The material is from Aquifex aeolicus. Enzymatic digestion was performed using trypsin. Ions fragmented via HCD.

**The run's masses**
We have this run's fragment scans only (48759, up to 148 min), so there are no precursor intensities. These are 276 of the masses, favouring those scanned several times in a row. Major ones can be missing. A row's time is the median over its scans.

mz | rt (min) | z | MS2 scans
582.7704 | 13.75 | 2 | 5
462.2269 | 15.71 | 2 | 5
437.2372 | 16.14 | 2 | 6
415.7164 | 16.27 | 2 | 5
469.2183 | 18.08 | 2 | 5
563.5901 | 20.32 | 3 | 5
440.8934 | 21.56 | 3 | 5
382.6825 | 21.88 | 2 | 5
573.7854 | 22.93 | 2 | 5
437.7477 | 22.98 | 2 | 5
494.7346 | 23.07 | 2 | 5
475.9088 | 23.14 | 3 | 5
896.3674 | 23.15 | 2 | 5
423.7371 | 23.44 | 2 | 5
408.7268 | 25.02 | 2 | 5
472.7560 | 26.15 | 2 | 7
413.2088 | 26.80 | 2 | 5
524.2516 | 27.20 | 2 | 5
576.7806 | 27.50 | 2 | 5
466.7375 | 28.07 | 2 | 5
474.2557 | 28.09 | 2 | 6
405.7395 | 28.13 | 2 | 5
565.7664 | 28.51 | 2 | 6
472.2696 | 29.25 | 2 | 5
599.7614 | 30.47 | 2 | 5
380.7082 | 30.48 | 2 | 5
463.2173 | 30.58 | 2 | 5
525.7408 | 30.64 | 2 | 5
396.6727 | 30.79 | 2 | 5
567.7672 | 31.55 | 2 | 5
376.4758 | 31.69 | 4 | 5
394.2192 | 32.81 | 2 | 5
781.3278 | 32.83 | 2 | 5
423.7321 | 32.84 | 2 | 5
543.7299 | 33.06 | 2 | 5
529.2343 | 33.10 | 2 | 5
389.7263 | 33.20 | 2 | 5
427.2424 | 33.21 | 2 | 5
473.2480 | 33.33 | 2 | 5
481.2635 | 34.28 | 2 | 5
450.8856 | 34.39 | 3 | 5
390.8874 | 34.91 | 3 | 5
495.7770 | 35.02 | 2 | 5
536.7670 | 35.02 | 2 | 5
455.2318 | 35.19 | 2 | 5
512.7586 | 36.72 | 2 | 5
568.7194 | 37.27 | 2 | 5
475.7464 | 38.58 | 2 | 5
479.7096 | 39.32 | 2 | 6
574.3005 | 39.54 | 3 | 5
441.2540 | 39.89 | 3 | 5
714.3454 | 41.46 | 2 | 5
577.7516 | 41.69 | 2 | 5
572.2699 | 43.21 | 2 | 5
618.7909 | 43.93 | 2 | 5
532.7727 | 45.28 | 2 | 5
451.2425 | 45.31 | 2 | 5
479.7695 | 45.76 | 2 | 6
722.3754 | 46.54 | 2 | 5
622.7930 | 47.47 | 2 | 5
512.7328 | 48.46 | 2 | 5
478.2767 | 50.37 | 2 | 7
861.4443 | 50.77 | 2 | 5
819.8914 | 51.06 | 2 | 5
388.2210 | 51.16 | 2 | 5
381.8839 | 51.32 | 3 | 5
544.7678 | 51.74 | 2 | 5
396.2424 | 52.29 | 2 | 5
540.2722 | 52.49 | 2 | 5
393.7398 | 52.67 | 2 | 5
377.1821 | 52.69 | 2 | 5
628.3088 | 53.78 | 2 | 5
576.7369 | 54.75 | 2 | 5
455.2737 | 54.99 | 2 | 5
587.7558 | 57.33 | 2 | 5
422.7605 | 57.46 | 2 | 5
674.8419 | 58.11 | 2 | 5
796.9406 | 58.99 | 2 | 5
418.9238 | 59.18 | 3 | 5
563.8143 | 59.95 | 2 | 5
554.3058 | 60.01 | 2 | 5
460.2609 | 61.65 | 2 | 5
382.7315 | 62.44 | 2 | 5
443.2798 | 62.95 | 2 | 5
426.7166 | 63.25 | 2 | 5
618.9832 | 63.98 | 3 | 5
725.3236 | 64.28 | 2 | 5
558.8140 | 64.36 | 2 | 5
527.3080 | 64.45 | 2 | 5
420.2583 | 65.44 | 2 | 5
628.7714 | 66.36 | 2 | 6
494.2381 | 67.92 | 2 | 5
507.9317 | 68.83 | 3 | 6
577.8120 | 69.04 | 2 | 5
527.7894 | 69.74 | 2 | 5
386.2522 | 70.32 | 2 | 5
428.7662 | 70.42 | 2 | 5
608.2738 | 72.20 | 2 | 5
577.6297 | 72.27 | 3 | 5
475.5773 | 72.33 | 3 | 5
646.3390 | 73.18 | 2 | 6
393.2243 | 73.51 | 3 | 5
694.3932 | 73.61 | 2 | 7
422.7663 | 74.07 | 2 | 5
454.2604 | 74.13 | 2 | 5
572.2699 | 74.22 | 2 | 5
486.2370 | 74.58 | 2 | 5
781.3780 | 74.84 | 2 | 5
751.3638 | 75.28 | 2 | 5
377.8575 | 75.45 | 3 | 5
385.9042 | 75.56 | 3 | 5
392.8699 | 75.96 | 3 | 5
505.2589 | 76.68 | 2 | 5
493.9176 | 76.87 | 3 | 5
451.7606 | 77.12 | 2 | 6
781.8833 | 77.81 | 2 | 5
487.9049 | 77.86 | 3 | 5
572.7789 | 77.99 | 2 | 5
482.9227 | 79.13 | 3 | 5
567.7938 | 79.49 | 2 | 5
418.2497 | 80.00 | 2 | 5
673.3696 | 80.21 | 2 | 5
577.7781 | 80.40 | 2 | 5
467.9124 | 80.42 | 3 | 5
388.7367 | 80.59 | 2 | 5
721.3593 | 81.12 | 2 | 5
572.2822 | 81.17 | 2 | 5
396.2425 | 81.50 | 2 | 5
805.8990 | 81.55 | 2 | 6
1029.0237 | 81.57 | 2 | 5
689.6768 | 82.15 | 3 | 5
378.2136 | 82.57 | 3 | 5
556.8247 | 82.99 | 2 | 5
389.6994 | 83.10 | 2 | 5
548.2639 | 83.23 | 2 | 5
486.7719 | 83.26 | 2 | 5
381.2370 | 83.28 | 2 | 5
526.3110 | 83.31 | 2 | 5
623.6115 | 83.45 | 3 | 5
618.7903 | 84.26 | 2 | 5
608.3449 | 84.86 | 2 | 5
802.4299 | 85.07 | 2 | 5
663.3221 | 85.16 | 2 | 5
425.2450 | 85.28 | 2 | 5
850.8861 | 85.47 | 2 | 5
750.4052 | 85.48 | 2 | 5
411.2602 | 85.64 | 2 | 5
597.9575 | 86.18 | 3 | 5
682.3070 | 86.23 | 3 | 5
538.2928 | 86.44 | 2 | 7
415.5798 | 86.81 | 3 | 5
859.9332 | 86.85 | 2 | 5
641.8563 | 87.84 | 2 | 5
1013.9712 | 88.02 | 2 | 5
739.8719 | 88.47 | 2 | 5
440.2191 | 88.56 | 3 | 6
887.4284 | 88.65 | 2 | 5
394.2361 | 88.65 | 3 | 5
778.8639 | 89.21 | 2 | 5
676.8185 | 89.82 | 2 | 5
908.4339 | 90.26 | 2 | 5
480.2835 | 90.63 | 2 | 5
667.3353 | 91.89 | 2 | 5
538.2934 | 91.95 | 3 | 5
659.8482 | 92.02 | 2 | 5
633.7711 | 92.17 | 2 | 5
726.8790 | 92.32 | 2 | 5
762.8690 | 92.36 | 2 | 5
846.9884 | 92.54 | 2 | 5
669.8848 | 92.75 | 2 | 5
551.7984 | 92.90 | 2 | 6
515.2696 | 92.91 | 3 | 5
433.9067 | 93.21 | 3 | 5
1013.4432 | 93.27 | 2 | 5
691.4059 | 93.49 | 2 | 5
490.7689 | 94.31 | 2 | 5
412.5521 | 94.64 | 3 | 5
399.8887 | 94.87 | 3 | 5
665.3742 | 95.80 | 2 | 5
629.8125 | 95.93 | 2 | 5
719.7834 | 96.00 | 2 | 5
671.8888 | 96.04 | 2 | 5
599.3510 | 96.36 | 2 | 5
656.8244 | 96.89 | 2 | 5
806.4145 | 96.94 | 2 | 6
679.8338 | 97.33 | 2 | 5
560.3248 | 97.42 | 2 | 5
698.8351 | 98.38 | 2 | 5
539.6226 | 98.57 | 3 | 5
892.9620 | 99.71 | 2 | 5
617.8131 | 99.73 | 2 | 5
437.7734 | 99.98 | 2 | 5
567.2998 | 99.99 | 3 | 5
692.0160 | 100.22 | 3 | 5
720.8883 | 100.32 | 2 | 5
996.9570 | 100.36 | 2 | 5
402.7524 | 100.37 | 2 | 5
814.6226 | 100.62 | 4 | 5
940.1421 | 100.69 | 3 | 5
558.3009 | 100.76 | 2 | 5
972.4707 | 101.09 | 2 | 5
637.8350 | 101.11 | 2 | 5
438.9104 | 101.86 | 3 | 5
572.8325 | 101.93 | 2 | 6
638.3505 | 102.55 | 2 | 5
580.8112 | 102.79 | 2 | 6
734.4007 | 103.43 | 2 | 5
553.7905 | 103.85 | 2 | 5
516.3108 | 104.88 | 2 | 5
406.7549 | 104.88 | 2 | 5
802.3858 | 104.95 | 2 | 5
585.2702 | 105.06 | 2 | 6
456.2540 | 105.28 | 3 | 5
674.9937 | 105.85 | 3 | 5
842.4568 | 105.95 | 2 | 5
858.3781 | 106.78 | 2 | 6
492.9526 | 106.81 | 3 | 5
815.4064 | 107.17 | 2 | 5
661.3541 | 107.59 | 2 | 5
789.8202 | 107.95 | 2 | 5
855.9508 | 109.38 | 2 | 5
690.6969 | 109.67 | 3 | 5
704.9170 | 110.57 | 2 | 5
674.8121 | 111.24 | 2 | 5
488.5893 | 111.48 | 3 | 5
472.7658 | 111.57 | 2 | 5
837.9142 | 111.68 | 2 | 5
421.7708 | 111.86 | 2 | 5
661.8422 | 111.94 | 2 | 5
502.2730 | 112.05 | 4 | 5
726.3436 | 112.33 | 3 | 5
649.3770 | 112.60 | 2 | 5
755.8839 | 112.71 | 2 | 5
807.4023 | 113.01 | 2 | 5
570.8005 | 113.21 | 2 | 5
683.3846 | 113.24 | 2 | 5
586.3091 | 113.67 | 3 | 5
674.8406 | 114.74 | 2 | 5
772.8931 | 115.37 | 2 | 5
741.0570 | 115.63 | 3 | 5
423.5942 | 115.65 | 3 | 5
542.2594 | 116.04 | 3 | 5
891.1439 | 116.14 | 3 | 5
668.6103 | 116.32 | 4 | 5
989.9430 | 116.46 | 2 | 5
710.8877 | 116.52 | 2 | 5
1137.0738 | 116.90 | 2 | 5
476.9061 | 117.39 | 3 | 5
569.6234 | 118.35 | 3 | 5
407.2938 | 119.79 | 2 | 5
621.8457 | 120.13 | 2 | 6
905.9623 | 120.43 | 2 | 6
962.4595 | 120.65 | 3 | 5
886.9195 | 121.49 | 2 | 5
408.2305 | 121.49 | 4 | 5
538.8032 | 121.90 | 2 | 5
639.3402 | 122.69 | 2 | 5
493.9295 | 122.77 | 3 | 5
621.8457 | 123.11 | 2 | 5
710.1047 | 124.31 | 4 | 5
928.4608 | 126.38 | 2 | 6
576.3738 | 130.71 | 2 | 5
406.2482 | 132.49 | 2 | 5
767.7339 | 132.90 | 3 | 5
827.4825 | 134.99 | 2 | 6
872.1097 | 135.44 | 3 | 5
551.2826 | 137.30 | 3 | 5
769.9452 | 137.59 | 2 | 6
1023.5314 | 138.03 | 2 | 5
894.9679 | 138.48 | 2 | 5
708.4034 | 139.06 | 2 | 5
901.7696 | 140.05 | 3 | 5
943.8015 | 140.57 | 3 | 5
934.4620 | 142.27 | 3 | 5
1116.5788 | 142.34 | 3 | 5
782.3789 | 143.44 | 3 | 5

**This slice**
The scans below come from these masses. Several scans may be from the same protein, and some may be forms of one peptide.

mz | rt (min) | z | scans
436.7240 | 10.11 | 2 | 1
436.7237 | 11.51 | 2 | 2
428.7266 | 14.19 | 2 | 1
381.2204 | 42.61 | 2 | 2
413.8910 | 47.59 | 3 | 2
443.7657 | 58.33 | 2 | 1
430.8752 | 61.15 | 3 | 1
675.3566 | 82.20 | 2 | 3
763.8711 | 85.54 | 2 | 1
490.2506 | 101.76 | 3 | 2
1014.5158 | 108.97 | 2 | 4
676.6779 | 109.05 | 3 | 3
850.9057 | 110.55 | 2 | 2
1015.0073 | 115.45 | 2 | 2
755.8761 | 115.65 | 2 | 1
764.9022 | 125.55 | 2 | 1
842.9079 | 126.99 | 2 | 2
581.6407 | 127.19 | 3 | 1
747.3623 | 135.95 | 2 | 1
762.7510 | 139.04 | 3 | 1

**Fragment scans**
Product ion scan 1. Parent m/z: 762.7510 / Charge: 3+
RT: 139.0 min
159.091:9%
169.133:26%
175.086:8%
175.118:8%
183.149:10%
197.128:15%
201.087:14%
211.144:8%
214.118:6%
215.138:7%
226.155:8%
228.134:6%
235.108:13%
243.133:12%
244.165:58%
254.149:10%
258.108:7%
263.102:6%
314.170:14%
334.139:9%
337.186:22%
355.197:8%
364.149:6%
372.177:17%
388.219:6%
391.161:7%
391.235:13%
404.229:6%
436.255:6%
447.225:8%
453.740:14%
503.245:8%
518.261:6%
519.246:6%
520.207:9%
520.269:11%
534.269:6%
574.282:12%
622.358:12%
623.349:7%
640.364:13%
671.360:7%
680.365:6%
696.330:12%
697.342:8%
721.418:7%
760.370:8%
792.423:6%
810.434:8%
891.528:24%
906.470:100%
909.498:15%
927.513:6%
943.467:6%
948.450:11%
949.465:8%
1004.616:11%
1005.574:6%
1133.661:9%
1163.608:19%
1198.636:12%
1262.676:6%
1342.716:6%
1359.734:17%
Potential peptides:
1. EAIINVSTVPVGTVPIYEAWK [0.90]
Source protein: Phosphomethylpyrimidine synthase (thiC, O67259)
Peak assignments:
immonium W	159.091
b2+	201.087
int PVG	254.149
b3+	314.170
int PVGT	355.197
int YEA	364.149
y3+	404.229
y7++	453.740
int PIYEA	574.282
b6-H2O+	622.358
b6+	640.364
y12-H2O++	671.360
y12++	680.365
y5+	696.330
int PIYEAW	760.370
b8-H2O+	810.434
y7+	906.470
b9-H2O+	909.498
b9+	927.513
y10+	1163.608
y11+	1262.676
y12+	1359.734

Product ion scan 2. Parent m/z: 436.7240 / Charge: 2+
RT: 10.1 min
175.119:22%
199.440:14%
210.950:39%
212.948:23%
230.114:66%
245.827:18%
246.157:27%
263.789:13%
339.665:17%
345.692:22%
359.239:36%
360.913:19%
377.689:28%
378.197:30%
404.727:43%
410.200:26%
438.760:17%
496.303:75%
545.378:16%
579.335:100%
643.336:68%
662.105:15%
Potential peptides:
1. TQM[Oxidation]HLAR [0.99]
Source protein: Phosphomethylpyrimidine synthase (thiC, O67259)
Peak assignments:
y1+	175.119
b2+	230.114
y2+	246.157
y3+	359.239
y6-NH3++	377.689
prec-CH4SO++	404.727
y4+	496.303
y5-CH4SO+	579.335
y5+	643.336

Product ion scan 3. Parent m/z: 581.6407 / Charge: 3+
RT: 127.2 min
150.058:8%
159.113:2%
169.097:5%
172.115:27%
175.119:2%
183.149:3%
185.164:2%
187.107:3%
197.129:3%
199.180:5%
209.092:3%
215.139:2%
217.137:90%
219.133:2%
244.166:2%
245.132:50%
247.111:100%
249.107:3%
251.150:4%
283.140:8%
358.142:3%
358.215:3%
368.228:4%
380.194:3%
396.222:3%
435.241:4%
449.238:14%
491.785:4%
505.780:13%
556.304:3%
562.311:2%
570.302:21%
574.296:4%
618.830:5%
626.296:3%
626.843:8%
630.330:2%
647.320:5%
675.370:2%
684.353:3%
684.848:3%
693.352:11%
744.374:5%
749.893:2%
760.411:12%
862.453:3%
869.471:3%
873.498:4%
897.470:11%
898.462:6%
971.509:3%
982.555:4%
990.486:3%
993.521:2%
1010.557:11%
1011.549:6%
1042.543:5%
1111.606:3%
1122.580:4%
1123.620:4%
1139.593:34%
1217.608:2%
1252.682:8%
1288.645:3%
Potential peptides:
1. MIIPANINHLHLEPM [0.99]
Source protein: Phosphomethylpyrimidine synthase (thiC, O67259)
Peak assignments:
y1+	150.058
int PA	169.097
a2+	217.137
b2+	245.132
y2+	247.111
int HL	251.150
int PAN	283.140
y3-H2O+	358.142
b3+	358.215
int HLE	380.194
int IPAN	396.222
b11-H2O++	618.830
y5+	626.296
y12-H2O++	684.353
y12++	693.352
y13++	749.893
y8+	990.486
y10+	1217.608
y11+	1288.645

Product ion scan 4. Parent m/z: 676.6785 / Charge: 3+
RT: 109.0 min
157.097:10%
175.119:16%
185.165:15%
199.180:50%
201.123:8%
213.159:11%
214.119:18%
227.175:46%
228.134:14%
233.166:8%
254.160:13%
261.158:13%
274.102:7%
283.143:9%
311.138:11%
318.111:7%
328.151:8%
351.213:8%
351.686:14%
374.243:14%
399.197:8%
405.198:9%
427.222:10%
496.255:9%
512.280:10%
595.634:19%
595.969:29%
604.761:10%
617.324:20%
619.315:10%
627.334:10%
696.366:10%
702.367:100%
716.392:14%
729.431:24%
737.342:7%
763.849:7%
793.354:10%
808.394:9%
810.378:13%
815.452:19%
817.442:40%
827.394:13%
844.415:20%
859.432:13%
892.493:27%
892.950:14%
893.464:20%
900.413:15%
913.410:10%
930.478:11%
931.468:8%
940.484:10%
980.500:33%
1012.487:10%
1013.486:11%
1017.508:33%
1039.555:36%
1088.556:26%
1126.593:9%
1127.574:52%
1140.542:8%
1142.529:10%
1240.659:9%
Potential peptides:
1. VNANIGNSGLASDIPTEVEK [0.90]
Source protein: Phosphomethylpyrimidine synthase (thiC, O67259)
Peak assignments:
b2+	214.119
int ASD	274.102
int PTE	328.151
y6++	351.686
b4+	399.197
b5+	512.280
y6+	702.367
b9-NH3+	810.378
y7+	815.452
b9+	827.394
y8+	930.478
b10+	940.484
y9+	1017.508
y10+	1088.556
Probable second peptide in the scan: ILFYTVEVQNK, 2+, precursor 677.37. Ions: b2+ 227.175, y2+ 261.158, b3+ 374.243, y5+ 617.324, y6+ 716.392, y7+ 817.442, y8+ 980.500, y9+ 1127.574, y10+ 1240.659

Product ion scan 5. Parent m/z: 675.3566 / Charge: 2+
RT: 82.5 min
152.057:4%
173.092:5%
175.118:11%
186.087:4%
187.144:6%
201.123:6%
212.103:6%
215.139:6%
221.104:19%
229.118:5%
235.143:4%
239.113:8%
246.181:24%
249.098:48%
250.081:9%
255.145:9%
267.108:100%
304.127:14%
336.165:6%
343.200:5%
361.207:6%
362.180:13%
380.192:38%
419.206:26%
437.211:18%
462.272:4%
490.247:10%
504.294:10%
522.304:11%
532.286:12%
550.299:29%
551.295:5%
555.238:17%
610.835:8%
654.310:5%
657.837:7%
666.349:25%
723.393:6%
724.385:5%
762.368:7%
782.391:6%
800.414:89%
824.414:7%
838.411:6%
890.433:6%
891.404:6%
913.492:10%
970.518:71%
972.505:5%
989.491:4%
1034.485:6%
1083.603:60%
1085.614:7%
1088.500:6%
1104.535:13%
Potential peptides:
1. EHLGLPNVEDVK [0.99]
Source protein: Phosphomethylpyrimidine synthase (thiC, O67259)
Peak assignments:
int VE-CO	201.123
int PN	212.103
int VE	229.118
a2+	239.113
y2+	246.181
b2-H2O+	249.098
b2+	267.108
y3-H2O+	343.200
y3+	361.207
b3-H2O+	362.180
b3+	380.192
b4-H2O+	419.206
b4+	437.211
y4+	490.247
a5+	522.304
b5-H2O+	532.286
b5+	550.299
int PNVED	555.238
y11++	610.835
int PNVEDV	654.310
prec-H2O++	666.349
y7+	800.414
y8+	913.492
y9+	970.518
y10+	1083.603
b10+	1104.535

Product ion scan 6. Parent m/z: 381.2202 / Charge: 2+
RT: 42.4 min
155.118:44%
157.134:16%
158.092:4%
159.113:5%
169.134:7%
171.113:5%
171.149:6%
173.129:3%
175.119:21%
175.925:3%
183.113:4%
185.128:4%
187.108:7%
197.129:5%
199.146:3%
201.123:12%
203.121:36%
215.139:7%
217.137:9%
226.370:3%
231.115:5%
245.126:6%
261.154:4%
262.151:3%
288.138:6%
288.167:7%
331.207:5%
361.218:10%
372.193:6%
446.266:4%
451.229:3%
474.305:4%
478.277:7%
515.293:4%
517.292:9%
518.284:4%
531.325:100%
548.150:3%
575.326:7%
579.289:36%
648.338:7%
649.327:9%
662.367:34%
Potential peptides:
1. VMGIVSR [0.99]
Source protein: Phosphomethylpyrimidine synthase (thiC, O67259)
Peak assignments:
y1-NH3+	158.092
int VS-CO	159.113
int GI	171.113
y1+	175.119
int VS	187.108
a2+	203.121
b2+	231.115
y2-NH3+	245.126
y2+	262.151
b3+	288.138
y3+	361.218
y4+	474.305
y5+	531.325
y6+	662.367

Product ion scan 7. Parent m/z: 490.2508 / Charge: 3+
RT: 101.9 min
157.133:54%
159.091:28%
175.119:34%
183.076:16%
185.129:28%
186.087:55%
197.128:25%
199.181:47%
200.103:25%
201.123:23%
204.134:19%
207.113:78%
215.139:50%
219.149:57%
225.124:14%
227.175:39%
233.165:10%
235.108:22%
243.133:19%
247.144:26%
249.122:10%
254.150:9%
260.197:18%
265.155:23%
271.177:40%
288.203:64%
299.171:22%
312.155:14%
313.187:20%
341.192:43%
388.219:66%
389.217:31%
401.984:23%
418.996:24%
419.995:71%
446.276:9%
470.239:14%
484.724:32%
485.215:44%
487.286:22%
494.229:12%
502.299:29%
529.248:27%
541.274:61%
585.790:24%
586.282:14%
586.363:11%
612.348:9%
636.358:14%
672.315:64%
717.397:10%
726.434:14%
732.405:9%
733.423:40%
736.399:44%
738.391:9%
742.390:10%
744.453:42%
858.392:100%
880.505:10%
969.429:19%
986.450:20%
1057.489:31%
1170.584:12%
Potential peptides:
1. GGAILAQWMAEHGK [0.99]
Source protein: Phosphomethylpyrimidine synthase (thiC, O67259)
Peak assignments:
immonium W	159.091
b3+	186.087
y2+	204.134
a4+	271.177
b4+	299.171
int LAQ	313.187
y3+	341.192
y4+	470.239
y8-H2O++	484.724
y8-NH3++	485.215
y9++	529.248
y5+	541.274
y10++	585.790
y6+	672.315
y7+	858.392
y8-NH3+	969.429
y8+	986.450
y9+	1057.489

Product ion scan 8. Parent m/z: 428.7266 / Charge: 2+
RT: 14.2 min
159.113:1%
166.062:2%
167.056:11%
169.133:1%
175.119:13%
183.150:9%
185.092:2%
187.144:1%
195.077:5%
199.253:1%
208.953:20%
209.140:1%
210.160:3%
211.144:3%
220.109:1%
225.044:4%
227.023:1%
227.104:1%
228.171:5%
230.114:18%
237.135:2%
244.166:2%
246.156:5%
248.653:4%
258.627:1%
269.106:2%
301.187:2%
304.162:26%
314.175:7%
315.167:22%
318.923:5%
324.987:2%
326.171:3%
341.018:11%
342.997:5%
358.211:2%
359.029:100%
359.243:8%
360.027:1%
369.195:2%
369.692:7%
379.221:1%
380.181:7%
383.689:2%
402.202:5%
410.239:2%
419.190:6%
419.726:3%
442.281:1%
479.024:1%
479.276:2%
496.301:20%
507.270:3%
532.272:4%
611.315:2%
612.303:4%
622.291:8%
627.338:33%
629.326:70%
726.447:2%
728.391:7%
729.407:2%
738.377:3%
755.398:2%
Compared with scan 2, the neutral mass is about 15.99 Da lighter. Shared peaks include scan 2's b2+, y1+, y2+, y3+ and y4+. Moved by the same mass: that scan's y5+ to 627.338.
Potential peptides:
1. TQMHLAR [0.99]
Source protein: Phosphomethylpyrimidine synthase (thiC, O67259)
Peak assignments:
y1+	175.119
b2+	230.114
y2+	246.156
y4++	248.653
y5++	314.175
y3+	359.243
y6-NH3++	369.692
prec-H2O++	419.726
y4-NH3+	479.276
y4+	496.301
y5+	627.338
y6-NH3+	738.377
y6+	755.398

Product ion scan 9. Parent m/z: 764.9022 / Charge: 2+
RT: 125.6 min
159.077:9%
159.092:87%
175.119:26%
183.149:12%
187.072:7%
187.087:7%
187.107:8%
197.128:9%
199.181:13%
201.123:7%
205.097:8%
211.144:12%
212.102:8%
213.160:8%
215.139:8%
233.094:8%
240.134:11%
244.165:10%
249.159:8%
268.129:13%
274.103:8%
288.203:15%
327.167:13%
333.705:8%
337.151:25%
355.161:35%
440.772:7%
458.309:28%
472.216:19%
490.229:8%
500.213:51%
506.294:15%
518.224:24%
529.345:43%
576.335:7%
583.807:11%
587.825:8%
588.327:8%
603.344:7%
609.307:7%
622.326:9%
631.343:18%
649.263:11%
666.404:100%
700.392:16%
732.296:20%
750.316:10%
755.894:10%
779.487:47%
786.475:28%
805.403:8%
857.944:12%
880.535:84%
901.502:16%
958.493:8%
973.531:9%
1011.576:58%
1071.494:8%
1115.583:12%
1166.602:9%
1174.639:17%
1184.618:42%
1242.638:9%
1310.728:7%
Potential peptides:
1. [Gln->pyro-Glu]-QGVSYMTIHAGILR [0.99]
Source protein: Phosphomethylpyrimidine synthase (thiC, O67259)
Peak assignments:
y1+	175.119
int VS	187.107
int TI-H2O	197.128
int TI	215.139
int MT	233.094
a3+	240.134
b3+	268.129
y2+	288.203
a4+	327.167
b4-H2O+	337.151
b4+	355.161
y8++	440.772
y4+	458.309
a5+	490.229
b5-H2O+	500.213
y9++	506.294
b5+	518.224
y5+	529.345
y10++	587.825
y10++ 13C	588.327
y11++	631.343
b6+	649.263
y6+	666.404
b7-H2O+	732.296
b7+	750.316
prec-H2O++	755.894
y7+	779.487
y8+	880.535
y9+	1011.576
b10+	1071.494
y10+	1174.639

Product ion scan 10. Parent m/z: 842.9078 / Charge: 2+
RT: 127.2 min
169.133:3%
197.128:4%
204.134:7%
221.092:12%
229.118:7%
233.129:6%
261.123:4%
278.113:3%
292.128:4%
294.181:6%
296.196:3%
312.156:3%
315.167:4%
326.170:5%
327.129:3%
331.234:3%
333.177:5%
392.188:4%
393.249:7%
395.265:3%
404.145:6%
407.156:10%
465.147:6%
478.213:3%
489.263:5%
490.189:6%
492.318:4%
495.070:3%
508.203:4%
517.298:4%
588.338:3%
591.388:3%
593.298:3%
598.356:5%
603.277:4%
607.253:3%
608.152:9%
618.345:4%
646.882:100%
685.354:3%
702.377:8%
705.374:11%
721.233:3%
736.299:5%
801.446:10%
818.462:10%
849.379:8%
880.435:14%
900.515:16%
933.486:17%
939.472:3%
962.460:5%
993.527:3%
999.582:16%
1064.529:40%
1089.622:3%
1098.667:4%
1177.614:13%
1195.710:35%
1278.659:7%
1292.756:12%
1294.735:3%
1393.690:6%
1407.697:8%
Potential peptides:
1. YGADTIMDLSTGEAIK [0.99]
Source protein: Phosphomethylpyrimidine synthase (thiC, O67259)
Peak assignments:
b2+	221.092
b3+	292.128
y3+	331.234
b4+	407.156
b5-H2O+	490.189
b5+	508.203
y5+	517.298
b6-H2O+	603.277
y6+	618.345
y7+	705.374
y8+	818.462
y9+	933.486
y10+	1064.529
y11+	1177.614
y12+	1278.659
y13+	1393.690
Probable second peptide in the scan: IDYPPVVVVNVGVEGK, 2+, precursor 842.47. Ions: y2+ 204.134, b2+ 229.118, y3+ 333.177, y5+ 489.263, y6+ 588.338, b6+ 685.354, y7+ 702.377, y8+ 801.446, y9+ 900.515, y10+ 999.582, y12+ 1195.710, y13+ 1292.756

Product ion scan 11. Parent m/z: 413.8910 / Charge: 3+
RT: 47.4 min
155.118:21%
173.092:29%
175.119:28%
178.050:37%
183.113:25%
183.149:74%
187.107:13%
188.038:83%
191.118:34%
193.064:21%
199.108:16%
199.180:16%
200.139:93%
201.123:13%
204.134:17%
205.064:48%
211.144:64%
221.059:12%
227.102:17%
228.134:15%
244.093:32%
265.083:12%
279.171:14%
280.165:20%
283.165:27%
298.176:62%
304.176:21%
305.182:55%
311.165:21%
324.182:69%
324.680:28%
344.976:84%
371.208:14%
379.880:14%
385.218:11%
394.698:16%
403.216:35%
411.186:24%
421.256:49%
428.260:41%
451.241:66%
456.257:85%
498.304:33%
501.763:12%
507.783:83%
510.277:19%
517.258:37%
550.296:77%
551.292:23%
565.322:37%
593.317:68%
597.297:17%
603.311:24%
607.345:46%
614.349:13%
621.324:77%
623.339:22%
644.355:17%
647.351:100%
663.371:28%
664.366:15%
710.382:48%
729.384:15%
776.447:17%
Potential peptides:
1. REGLHPEFVR [0.99]
Source protein: Phosphomethylpyrimidine synthase (thiC, O67259)
Peak assignments:
y1+	175.119
y5++	324.182
y3+	421.256
a4+	428.260
b4+	456.257
y4+	550.296
a5+	565.322
b5+	593.317
y5+	647.351

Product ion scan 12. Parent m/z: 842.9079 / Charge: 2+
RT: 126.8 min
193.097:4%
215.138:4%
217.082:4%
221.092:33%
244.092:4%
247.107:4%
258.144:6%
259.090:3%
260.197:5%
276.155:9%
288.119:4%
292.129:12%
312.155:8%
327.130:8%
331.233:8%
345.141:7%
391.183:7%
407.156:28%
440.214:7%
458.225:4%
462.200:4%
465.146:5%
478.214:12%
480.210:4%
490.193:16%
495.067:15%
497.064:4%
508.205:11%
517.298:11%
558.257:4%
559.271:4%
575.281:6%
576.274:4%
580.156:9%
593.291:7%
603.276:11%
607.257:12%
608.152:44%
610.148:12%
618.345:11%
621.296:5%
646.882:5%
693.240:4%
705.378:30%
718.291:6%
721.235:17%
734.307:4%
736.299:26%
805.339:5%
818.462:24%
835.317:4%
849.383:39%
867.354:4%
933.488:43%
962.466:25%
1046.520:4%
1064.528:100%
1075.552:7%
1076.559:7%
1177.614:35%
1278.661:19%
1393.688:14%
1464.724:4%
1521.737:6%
Same precursor as scan 10 and at about the same time. Shared peaks include scan 10's y6+, y7+, y8+, y9+, y10+, y11+, y12+ and y13+.
Potential peptides:
1. YGADTIMDLSTGEAIK [0.99]
Source protein: Phosphomethylpyrimidine synthase (thiC, O67259)
Peak assignments:
a2+	193.097
int TI	215.138
int DT	217.082
b2+	221.092
int GAD	244.092
y2+	260.197
int ADT	288.119
b3+	292.129
y3+	331.233
int GADT	345.141
b4+	407.156
a5+	480.210
b5-H2O+	490.193
b5+	508.205
y5+	517.298
b6-H2O+	603.276
y6+	618.345
y7+	705.378
y8+	818.462
b8+	867.354
y9+	933.488
y10-H2O+	1046.520
y10+	1064.528
y11+	1177.614
y12+	1278.661
y13+	1393.688
y14+	1464.724
y15+	1521.737

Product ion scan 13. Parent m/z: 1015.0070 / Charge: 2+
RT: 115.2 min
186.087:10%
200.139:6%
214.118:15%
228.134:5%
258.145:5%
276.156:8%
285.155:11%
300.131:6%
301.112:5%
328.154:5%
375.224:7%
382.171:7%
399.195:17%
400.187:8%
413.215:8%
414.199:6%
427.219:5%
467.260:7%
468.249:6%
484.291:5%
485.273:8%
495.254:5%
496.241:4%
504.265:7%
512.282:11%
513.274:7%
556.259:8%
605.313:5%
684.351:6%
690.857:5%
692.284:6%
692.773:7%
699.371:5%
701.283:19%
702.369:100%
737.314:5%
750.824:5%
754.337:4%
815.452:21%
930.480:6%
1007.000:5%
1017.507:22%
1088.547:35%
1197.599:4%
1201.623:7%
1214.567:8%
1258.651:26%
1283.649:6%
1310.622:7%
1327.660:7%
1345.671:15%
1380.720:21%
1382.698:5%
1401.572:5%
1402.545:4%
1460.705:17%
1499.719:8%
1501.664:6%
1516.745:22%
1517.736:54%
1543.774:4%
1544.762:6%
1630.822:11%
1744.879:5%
Relative to scan 4, this peptide measures about 0.99 Da heavier. Recurring here: that scan's b2+, b4+, b5+, y6+, y7+, y8+, y9+ and y10+.
Potential peptides:
1. VNANIGN[Deamidated]SGLASDIPTEVEK [0.98]
Source protein: Phosphomethylpyrimidine synthase (thiC, O67259)
Peak assignments:
int NA	186.087
int NI-CO	200.139
b2+	214.118
int NI	228.134
y2-H2O+	258.145
y2+	276.156
b3+	285.155
int NAN	300.131
y3+	375.224
b4-NH3+	382.171
b4+	399.195
int NANI	413.215
int DIPT	427.219
a5+	484.291
b5-NH3+	495.254
y4+	504.265
b5+	512.282
int PTEVE	556.259
y5+	605.313
y6-H2O+	684.351
y6+	702.369
b8-NH3+	754.337
y7+	815.452
y8+	930.480
y9+	1017.507
y10+	1088.547
y11+	1201.623
b13+	1214.567
y12+	1258.651
b14-NH3+	1310.622
b14+	1327.660
y13+	1345.671
y14+	1460.705
y15-H2O+	1499.719
y15+	1517.736
y16+	1630.822
y17+	1744.879

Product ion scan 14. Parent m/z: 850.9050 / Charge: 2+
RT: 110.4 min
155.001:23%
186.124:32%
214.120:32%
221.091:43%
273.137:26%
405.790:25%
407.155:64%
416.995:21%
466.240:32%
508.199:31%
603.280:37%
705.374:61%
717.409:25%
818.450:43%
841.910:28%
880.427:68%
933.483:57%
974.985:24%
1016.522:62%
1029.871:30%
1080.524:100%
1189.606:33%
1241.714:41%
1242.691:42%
Relative to scan 12, the neutral mass is about 15.99 Da heavier. Shared peaks include scan 12's b2+, b4+, b5+, y7+, y8+ and y9+. Shifted by that mass: scan 12's y10+ to 1080.524.
Potential peptides:
1. YGADTIM[Oxidation]DLSTGEAIK [0.90]
Source protein: Phosphomethylpyrimidine synthase (thiC, O67259)
Peak assignments:
b2+	221.091
b4+	407.155
b5+	508.199
b6-H2O+	603.280
y7+	705.374
y8+	818.450
prec-H2O++	841.910
y9+	933.483
y10-CH4SO+	1016.522
y10+	1080.524

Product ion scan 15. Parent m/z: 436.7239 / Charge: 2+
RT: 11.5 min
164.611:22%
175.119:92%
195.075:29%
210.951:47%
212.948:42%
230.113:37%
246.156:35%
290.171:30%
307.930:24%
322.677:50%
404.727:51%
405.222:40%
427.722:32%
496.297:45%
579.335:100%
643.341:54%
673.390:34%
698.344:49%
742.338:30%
The same precursor as scan 2. The peaks in common include that scan's b2+, y1+, y2+, y4+ and y5+.
Potential peptides:
1. TQM[Oxidation]HLAR [0.99]
Source protein: Phosphomethylpyrimidine synthase (thiC, O67259)
Peak assignments:
y1+	175.119
b2+	230.113
y2+	246.156
prec-CH4SO++	404.727
prec-H2O++	427.722
y4+	496.297
y5-CH4SO+	579.335
y5+	643.341

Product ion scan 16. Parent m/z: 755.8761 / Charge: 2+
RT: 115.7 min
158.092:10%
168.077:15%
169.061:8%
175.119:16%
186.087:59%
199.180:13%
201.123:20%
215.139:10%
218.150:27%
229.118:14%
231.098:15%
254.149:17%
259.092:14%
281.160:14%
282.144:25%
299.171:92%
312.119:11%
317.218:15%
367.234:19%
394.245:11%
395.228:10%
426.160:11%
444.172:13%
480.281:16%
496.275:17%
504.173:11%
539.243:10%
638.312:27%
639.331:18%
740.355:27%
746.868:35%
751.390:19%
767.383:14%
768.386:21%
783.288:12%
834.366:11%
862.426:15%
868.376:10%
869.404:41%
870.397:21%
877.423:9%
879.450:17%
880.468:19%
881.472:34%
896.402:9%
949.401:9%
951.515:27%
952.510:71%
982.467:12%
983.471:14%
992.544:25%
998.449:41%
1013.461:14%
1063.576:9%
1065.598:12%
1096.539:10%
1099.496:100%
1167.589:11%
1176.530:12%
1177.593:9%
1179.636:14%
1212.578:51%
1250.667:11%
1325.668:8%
Potential peptides:
1. QGIITEEMEYVAK [0.99]
Source protein: Phosphomethylpyrimidine synthase (thiC, O67259)
Peak assignments:
a2+	158.092
b2-H2O+	168.077
b2-NH3+	169.061
b2+	186.087
y2-NH3+	201.123
int IT	215.139
y2+	218.150
int TE	231.098
b3-H2O+	281.160
b3-NH3+	282.144
b3+	299.171
y3+	317.218
b4-H2O+	394.245
b4-NH3+	395.228
y4+	480.281
b5-NH3+	496.275
prec-H2O++	746.868
y7+	869.404
y8+	998.449
b9-H2O+	1013.461
y9+	1099.496
b10-H2O+	1176.530
y10+	1212.578
y11+	1325.668
Probable second peptide in the scan: EEANIALQGMYLR, 2+, precursor 754.38. Ions: y1+ 175.119, b2+ 259.092, b4+ 444.172, y5+ 639.331, y6+ 767.383, y7+ 880.468

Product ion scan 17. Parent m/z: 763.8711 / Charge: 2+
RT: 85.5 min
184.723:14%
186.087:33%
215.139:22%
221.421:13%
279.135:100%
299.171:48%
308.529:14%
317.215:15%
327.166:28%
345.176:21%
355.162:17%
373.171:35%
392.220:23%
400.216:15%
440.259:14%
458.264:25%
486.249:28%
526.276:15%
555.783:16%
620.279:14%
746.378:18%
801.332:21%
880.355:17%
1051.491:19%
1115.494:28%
Against scan 16, this peptide measures about 15.99 Da heavier. Shared peaks include that scan's b2+, b3+ and y3+. Shifted by that mass: that scan's y9+ to 1115.494.
Potential peptides:
1. QGIITEEM[Oxidation]EYVAK [0.90]
Source protein: Phosphomethylpyrimidine synthase (thiC, O67259)
Peak assignments:
b2+	186.087
b3+	299.171
y3+	317.215
y9-CH4SO+	1051.491
y9+	1115.494

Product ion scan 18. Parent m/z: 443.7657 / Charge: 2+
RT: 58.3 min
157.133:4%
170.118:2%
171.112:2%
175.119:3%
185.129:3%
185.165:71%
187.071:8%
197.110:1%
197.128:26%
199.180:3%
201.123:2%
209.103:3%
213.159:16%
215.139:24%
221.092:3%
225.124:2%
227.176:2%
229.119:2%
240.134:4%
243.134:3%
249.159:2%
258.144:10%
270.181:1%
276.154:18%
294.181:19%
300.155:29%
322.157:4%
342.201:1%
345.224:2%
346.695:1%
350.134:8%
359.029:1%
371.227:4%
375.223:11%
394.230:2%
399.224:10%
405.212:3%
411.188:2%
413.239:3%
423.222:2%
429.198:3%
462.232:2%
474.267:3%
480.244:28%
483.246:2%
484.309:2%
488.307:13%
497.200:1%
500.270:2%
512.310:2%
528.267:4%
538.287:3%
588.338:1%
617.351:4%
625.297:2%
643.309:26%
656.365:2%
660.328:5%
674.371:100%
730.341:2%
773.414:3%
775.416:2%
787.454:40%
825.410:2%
Potential peptides:
1. VLGELVEK [0.99]
Source protein: Phosphomethylpyrimidine synthase (thiC, O67259)
Peak assignments:
int LG	171.112
a2+	185.165
int GE	187.071
int VE-CO	201.123
b2+	213.159
int EL-CO	215.139
int EL-H2O	225.124
int VE	229.119
int EL	243.134
y2-H2O+	258.144
b3+	270.181
y2+	276.154
int LGE	300.155
int ELV	342.201
a4+	371.227
y3+	375.223
y7++	394.230
b4+	399.224
int LGEL	413.239
a5+	484.309
y4+	488.307
b5+	512.310
y5+	617.351
y6-H2O+	656.365
y6+	674.371
y7+	787.454

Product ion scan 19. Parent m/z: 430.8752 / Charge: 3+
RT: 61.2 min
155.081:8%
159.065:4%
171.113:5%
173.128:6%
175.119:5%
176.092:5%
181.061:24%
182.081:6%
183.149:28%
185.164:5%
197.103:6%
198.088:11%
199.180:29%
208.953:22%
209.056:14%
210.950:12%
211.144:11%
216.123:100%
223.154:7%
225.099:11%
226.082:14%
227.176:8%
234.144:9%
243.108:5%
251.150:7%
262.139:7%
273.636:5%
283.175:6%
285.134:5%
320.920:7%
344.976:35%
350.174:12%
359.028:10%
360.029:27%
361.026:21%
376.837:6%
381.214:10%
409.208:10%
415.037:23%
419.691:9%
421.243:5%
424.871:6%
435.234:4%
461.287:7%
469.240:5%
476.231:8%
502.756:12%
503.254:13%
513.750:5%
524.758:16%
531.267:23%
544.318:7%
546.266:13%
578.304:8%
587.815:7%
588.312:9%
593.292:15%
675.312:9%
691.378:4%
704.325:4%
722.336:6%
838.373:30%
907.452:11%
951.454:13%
Potential peptides:
1. QNPLYEHFDK [0.99]
Source protein: Phosphomethylpyrimidine synthase (thiC, O67259)
Peak assignments:
b2-H2O+	225.099
b2-NH3+	226.082
b2+	243.108
y2+	262.139
y4++	273.636
y8+++	350.174
y3+	409.208
y6++	419.691
prec-H2O+++	424.871
b4-H2O+	435.234
y7++	476.231
y8++	524.758
y4+	546.266
y5+	675.312
y6+	838.373
y7+	951.454
Probable second peptide in the scan: ILGPGKEPDFSK, 3+, precursor 429.90. Ions: b2+ 227.176, y2+ 234.144, y3+ 381.214, y5+ 593.292, y6+ 722.336, y8+ 907.452

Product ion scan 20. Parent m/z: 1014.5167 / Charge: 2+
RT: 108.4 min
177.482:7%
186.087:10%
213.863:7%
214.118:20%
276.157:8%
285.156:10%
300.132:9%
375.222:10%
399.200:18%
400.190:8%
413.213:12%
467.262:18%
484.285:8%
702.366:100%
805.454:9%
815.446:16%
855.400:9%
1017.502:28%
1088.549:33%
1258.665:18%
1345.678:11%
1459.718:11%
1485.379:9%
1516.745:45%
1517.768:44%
Same neutral mass as scan 4, in a different charge state. The peaks in common include that scan's b2+, b4+, y6+, y7+, y9+ and y10+.
Potential peptides:
1. VNANIGNSGLASDIPTEVEK [0.99]
Source protein: Phosphomethylpyrimidine synthase (thiC, O67259)
Peak assignments:
int NA	186.087
b2+	214.118
y2+	276.157
b3+	285.156
int NAN	300.132
y3+	375.222
b4+	399.200
int NANI	413.213
y6+	702.366
y7+	815.446
y9+	1017.502
y10+	1088.549
y12+	1258.665
y13+	1345.678
y14+	1459.718
y15+	1516.745

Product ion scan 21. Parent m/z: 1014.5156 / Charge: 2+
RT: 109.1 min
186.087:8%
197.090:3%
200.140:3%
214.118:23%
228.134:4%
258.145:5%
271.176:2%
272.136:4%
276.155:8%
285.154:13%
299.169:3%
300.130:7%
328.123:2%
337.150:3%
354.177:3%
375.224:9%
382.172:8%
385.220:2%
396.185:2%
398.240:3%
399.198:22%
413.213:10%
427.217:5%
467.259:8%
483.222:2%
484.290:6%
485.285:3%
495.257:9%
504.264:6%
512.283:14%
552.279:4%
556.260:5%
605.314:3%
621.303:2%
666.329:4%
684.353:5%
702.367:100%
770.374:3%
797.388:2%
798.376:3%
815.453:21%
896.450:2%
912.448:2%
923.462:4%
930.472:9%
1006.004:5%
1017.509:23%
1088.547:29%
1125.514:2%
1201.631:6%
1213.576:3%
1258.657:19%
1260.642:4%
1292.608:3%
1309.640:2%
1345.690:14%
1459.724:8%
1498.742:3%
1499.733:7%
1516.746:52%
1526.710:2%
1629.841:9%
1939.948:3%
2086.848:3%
The same precursor as scan 20. Recurring here: scan 20's y6+, y7+, y9+, y10+, y12+, y13+, y14+ and y15+.
Potential peptides:
1. VNANIGNSGLASDIPTEVEK [0.99]
Source protein: Phosphomethylpyrimidine synthase (thiC, O67259)
Peak assignments:
int NA	186.087
b2-NH3+	197.090
int NI-CO	200.140
b2+	214.118
int NI	228.134
y2-H2O+	258.145
y2+	276.155
b3+	285.154
int ANI	299.169
int NAN	300.130
y3+	375.224
b4-NH3+	382.172
b4+	399.198
int NANI	413.213
int DIPT	427.217
a5+	484.290
b5-NH3+	495.257
y4+	504.264
b5+	512.283
b6-NH3+	552.279
int PTEVE	556.260
y5+	605.314
y6-H2O+	684.353
y6+	702.367
b8+	770.374
y7+	815.453
b10-NH3+	923.462
y8+	930.472
prec-NH3++	1006.004
y9+	1017.509
y10+	1088.547
y11+	1201.631
b13+	1213.576
y12+	1258.657
b14-NH3+	1309.640
y13+	1345.690
y14+	1459.724
y15-H2O+	1498.742
y15-NH3+	1499.733
y15+	1516.746
y16+	1629.841

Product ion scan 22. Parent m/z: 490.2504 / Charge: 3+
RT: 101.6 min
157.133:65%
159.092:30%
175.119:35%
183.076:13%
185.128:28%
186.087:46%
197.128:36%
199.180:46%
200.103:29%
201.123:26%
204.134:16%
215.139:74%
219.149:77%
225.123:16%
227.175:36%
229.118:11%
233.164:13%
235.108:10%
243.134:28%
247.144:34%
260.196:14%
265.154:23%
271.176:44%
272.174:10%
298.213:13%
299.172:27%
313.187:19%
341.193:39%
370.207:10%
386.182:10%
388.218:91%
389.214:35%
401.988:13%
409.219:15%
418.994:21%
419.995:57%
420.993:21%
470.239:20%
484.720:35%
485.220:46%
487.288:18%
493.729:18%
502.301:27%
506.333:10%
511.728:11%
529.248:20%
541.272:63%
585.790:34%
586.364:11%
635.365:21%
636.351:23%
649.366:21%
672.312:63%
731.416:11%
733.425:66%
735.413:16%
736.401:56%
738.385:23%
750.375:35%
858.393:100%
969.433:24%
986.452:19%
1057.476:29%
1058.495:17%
Same precursor as scan 7 and at about the same time. Recurring here: that scan's y3+, y4+, y5+, y6+, y7+, y8+, y9++ and y10++.
Potential peptides:
1. GGAILAQWMAEHGK [0.99]
Source protein: Phosphomethylpyrimidine synthase (thiC, O67259)
Peak assignments:
immonium W	159.092
b3+	186.087
y2+	204.134
a4+	271.176
int AIL	298.213
b4+	299.172
int LAQ	313.187
y3+	341.193
int AQW	386.182
y4+	470.239
y8-H2O++	484.720
y8-NH3++	485.220
y8++	493.729
y9++	529.248
y5+	541.272
y10++	585.790
y6+	672.312
y7+	858.393
y8-NH3+	969.433
y8+	986.452

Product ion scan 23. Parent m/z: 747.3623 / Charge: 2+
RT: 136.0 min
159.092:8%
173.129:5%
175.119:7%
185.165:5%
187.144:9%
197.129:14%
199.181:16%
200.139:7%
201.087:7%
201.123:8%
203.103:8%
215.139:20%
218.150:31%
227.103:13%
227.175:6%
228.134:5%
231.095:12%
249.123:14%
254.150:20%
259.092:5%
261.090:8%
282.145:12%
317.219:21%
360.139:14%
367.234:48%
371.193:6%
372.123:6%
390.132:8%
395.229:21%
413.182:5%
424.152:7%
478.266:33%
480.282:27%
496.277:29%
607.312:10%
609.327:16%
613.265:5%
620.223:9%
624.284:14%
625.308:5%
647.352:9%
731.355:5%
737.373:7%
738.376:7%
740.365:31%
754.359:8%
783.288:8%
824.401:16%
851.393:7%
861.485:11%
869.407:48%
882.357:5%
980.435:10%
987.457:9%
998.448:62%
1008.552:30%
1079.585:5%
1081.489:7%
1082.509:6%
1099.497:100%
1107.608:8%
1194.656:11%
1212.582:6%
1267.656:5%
Against scan 16, this peptide measures about 17.03 Da lighter. Recurring here: that scan's y2+, y3+, y4+, y7+, y8+, y9+ and y10+. Moved by the same mass: scan 16's b3+ to 282.145.
Potential peptides:
1. [Gln->pyro-Glu]-QGIITEEMEYVAK [0.99]
Source protein: Phosphomethylpyrimidine synthase (thiC, O67259)
Peak assignments:
int IT-CO	187.144
int IT-H2O	197.129
int II-CO	199.181
y2-H2O+	200.139
y2-NH3+	201.123
int IT	215.139
y2+	218.150
int II	227.175
a3+	254.150
int EE	259.092
int EM	261.090
b3+	282.145
y3+	317.219
int TEE	360.139
a4+	367.234
int EEM-H2O	372.123
int EEM	390.132
b4+	395.229
int MEY	424.152
b5-H2O+	478.266
y4+	480.282
b5+	496.277
b6-H2O+	607.312
y5+	609.327
y6+	740.365
b7+	754.359
y7-H2O+	851.393
y7+	869.407
y8-H2O+	980.435
y8+	998.448
y9-H2O+	1081.489
y9+	1099.497
y10+	1212.582

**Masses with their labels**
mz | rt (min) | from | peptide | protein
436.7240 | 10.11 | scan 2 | TQM[Oxidation]HLAR | thiC
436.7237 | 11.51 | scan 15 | TQM[Oxidation]HLAR | thiC
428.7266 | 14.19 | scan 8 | TQMHLAR | thiC
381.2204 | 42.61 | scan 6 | VMGIVSR | thiC
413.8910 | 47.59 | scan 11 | REGLHPEFVR | thiC
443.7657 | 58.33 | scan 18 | VLGELVEK | thiC
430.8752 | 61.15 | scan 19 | QNPLYEHFDK | thiC
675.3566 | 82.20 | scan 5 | EHLGLPNVEDVK | thiC
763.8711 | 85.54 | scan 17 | QGIITEEM[Oxidation]EYVAK | thiC
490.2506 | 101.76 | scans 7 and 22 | GGAILAQWMAEHGK | thiC
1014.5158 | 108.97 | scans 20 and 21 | VNANIGNSGLASDIPTEVEK | thiC
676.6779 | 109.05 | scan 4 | VNANIGNSGLASDIPTEVEK | thiC
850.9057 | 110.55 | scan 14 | YGADTIM[Oxidation]DLSTGEAIK | thiC
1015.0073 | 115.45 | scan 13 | VNANIGN[Deamidated]SGLASDIPTEVEK | thiC
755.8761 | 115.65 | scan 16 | QGIITEEMEYVAK | thiC
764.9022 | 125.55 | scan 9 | [Gln->pyro-Glu]-QGVSYMTIHAGILR | thiC
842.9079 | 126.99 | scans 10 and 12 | YGADTIMDLSTGEAIK | thiC
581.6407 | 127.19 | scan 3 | MIIPANINHLHLEPM | thiC
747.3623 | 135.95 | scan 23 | [Gln->pyro-Glu]-QGIITEEMEYVAK | thiC
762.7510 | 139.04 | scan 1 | EAIINVSTVPVGTVPIYEAWK | thiC

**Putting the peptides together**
- Scans 1, 2, 3, 4, 5, 6, 7, 8, 9, 10, 11, 12, 13, 14, 15, 16, 17, 18, 19, 20, 21, 22 and 23: 13 peptides of Phosphomethylpyrimidine synthase (thiC, O67259). These scans cover residues 17-46, 54-68, 78-97, 104-119, 123-143, 167-180, 190-220, 257-264 and 342-353 of its 457 residues.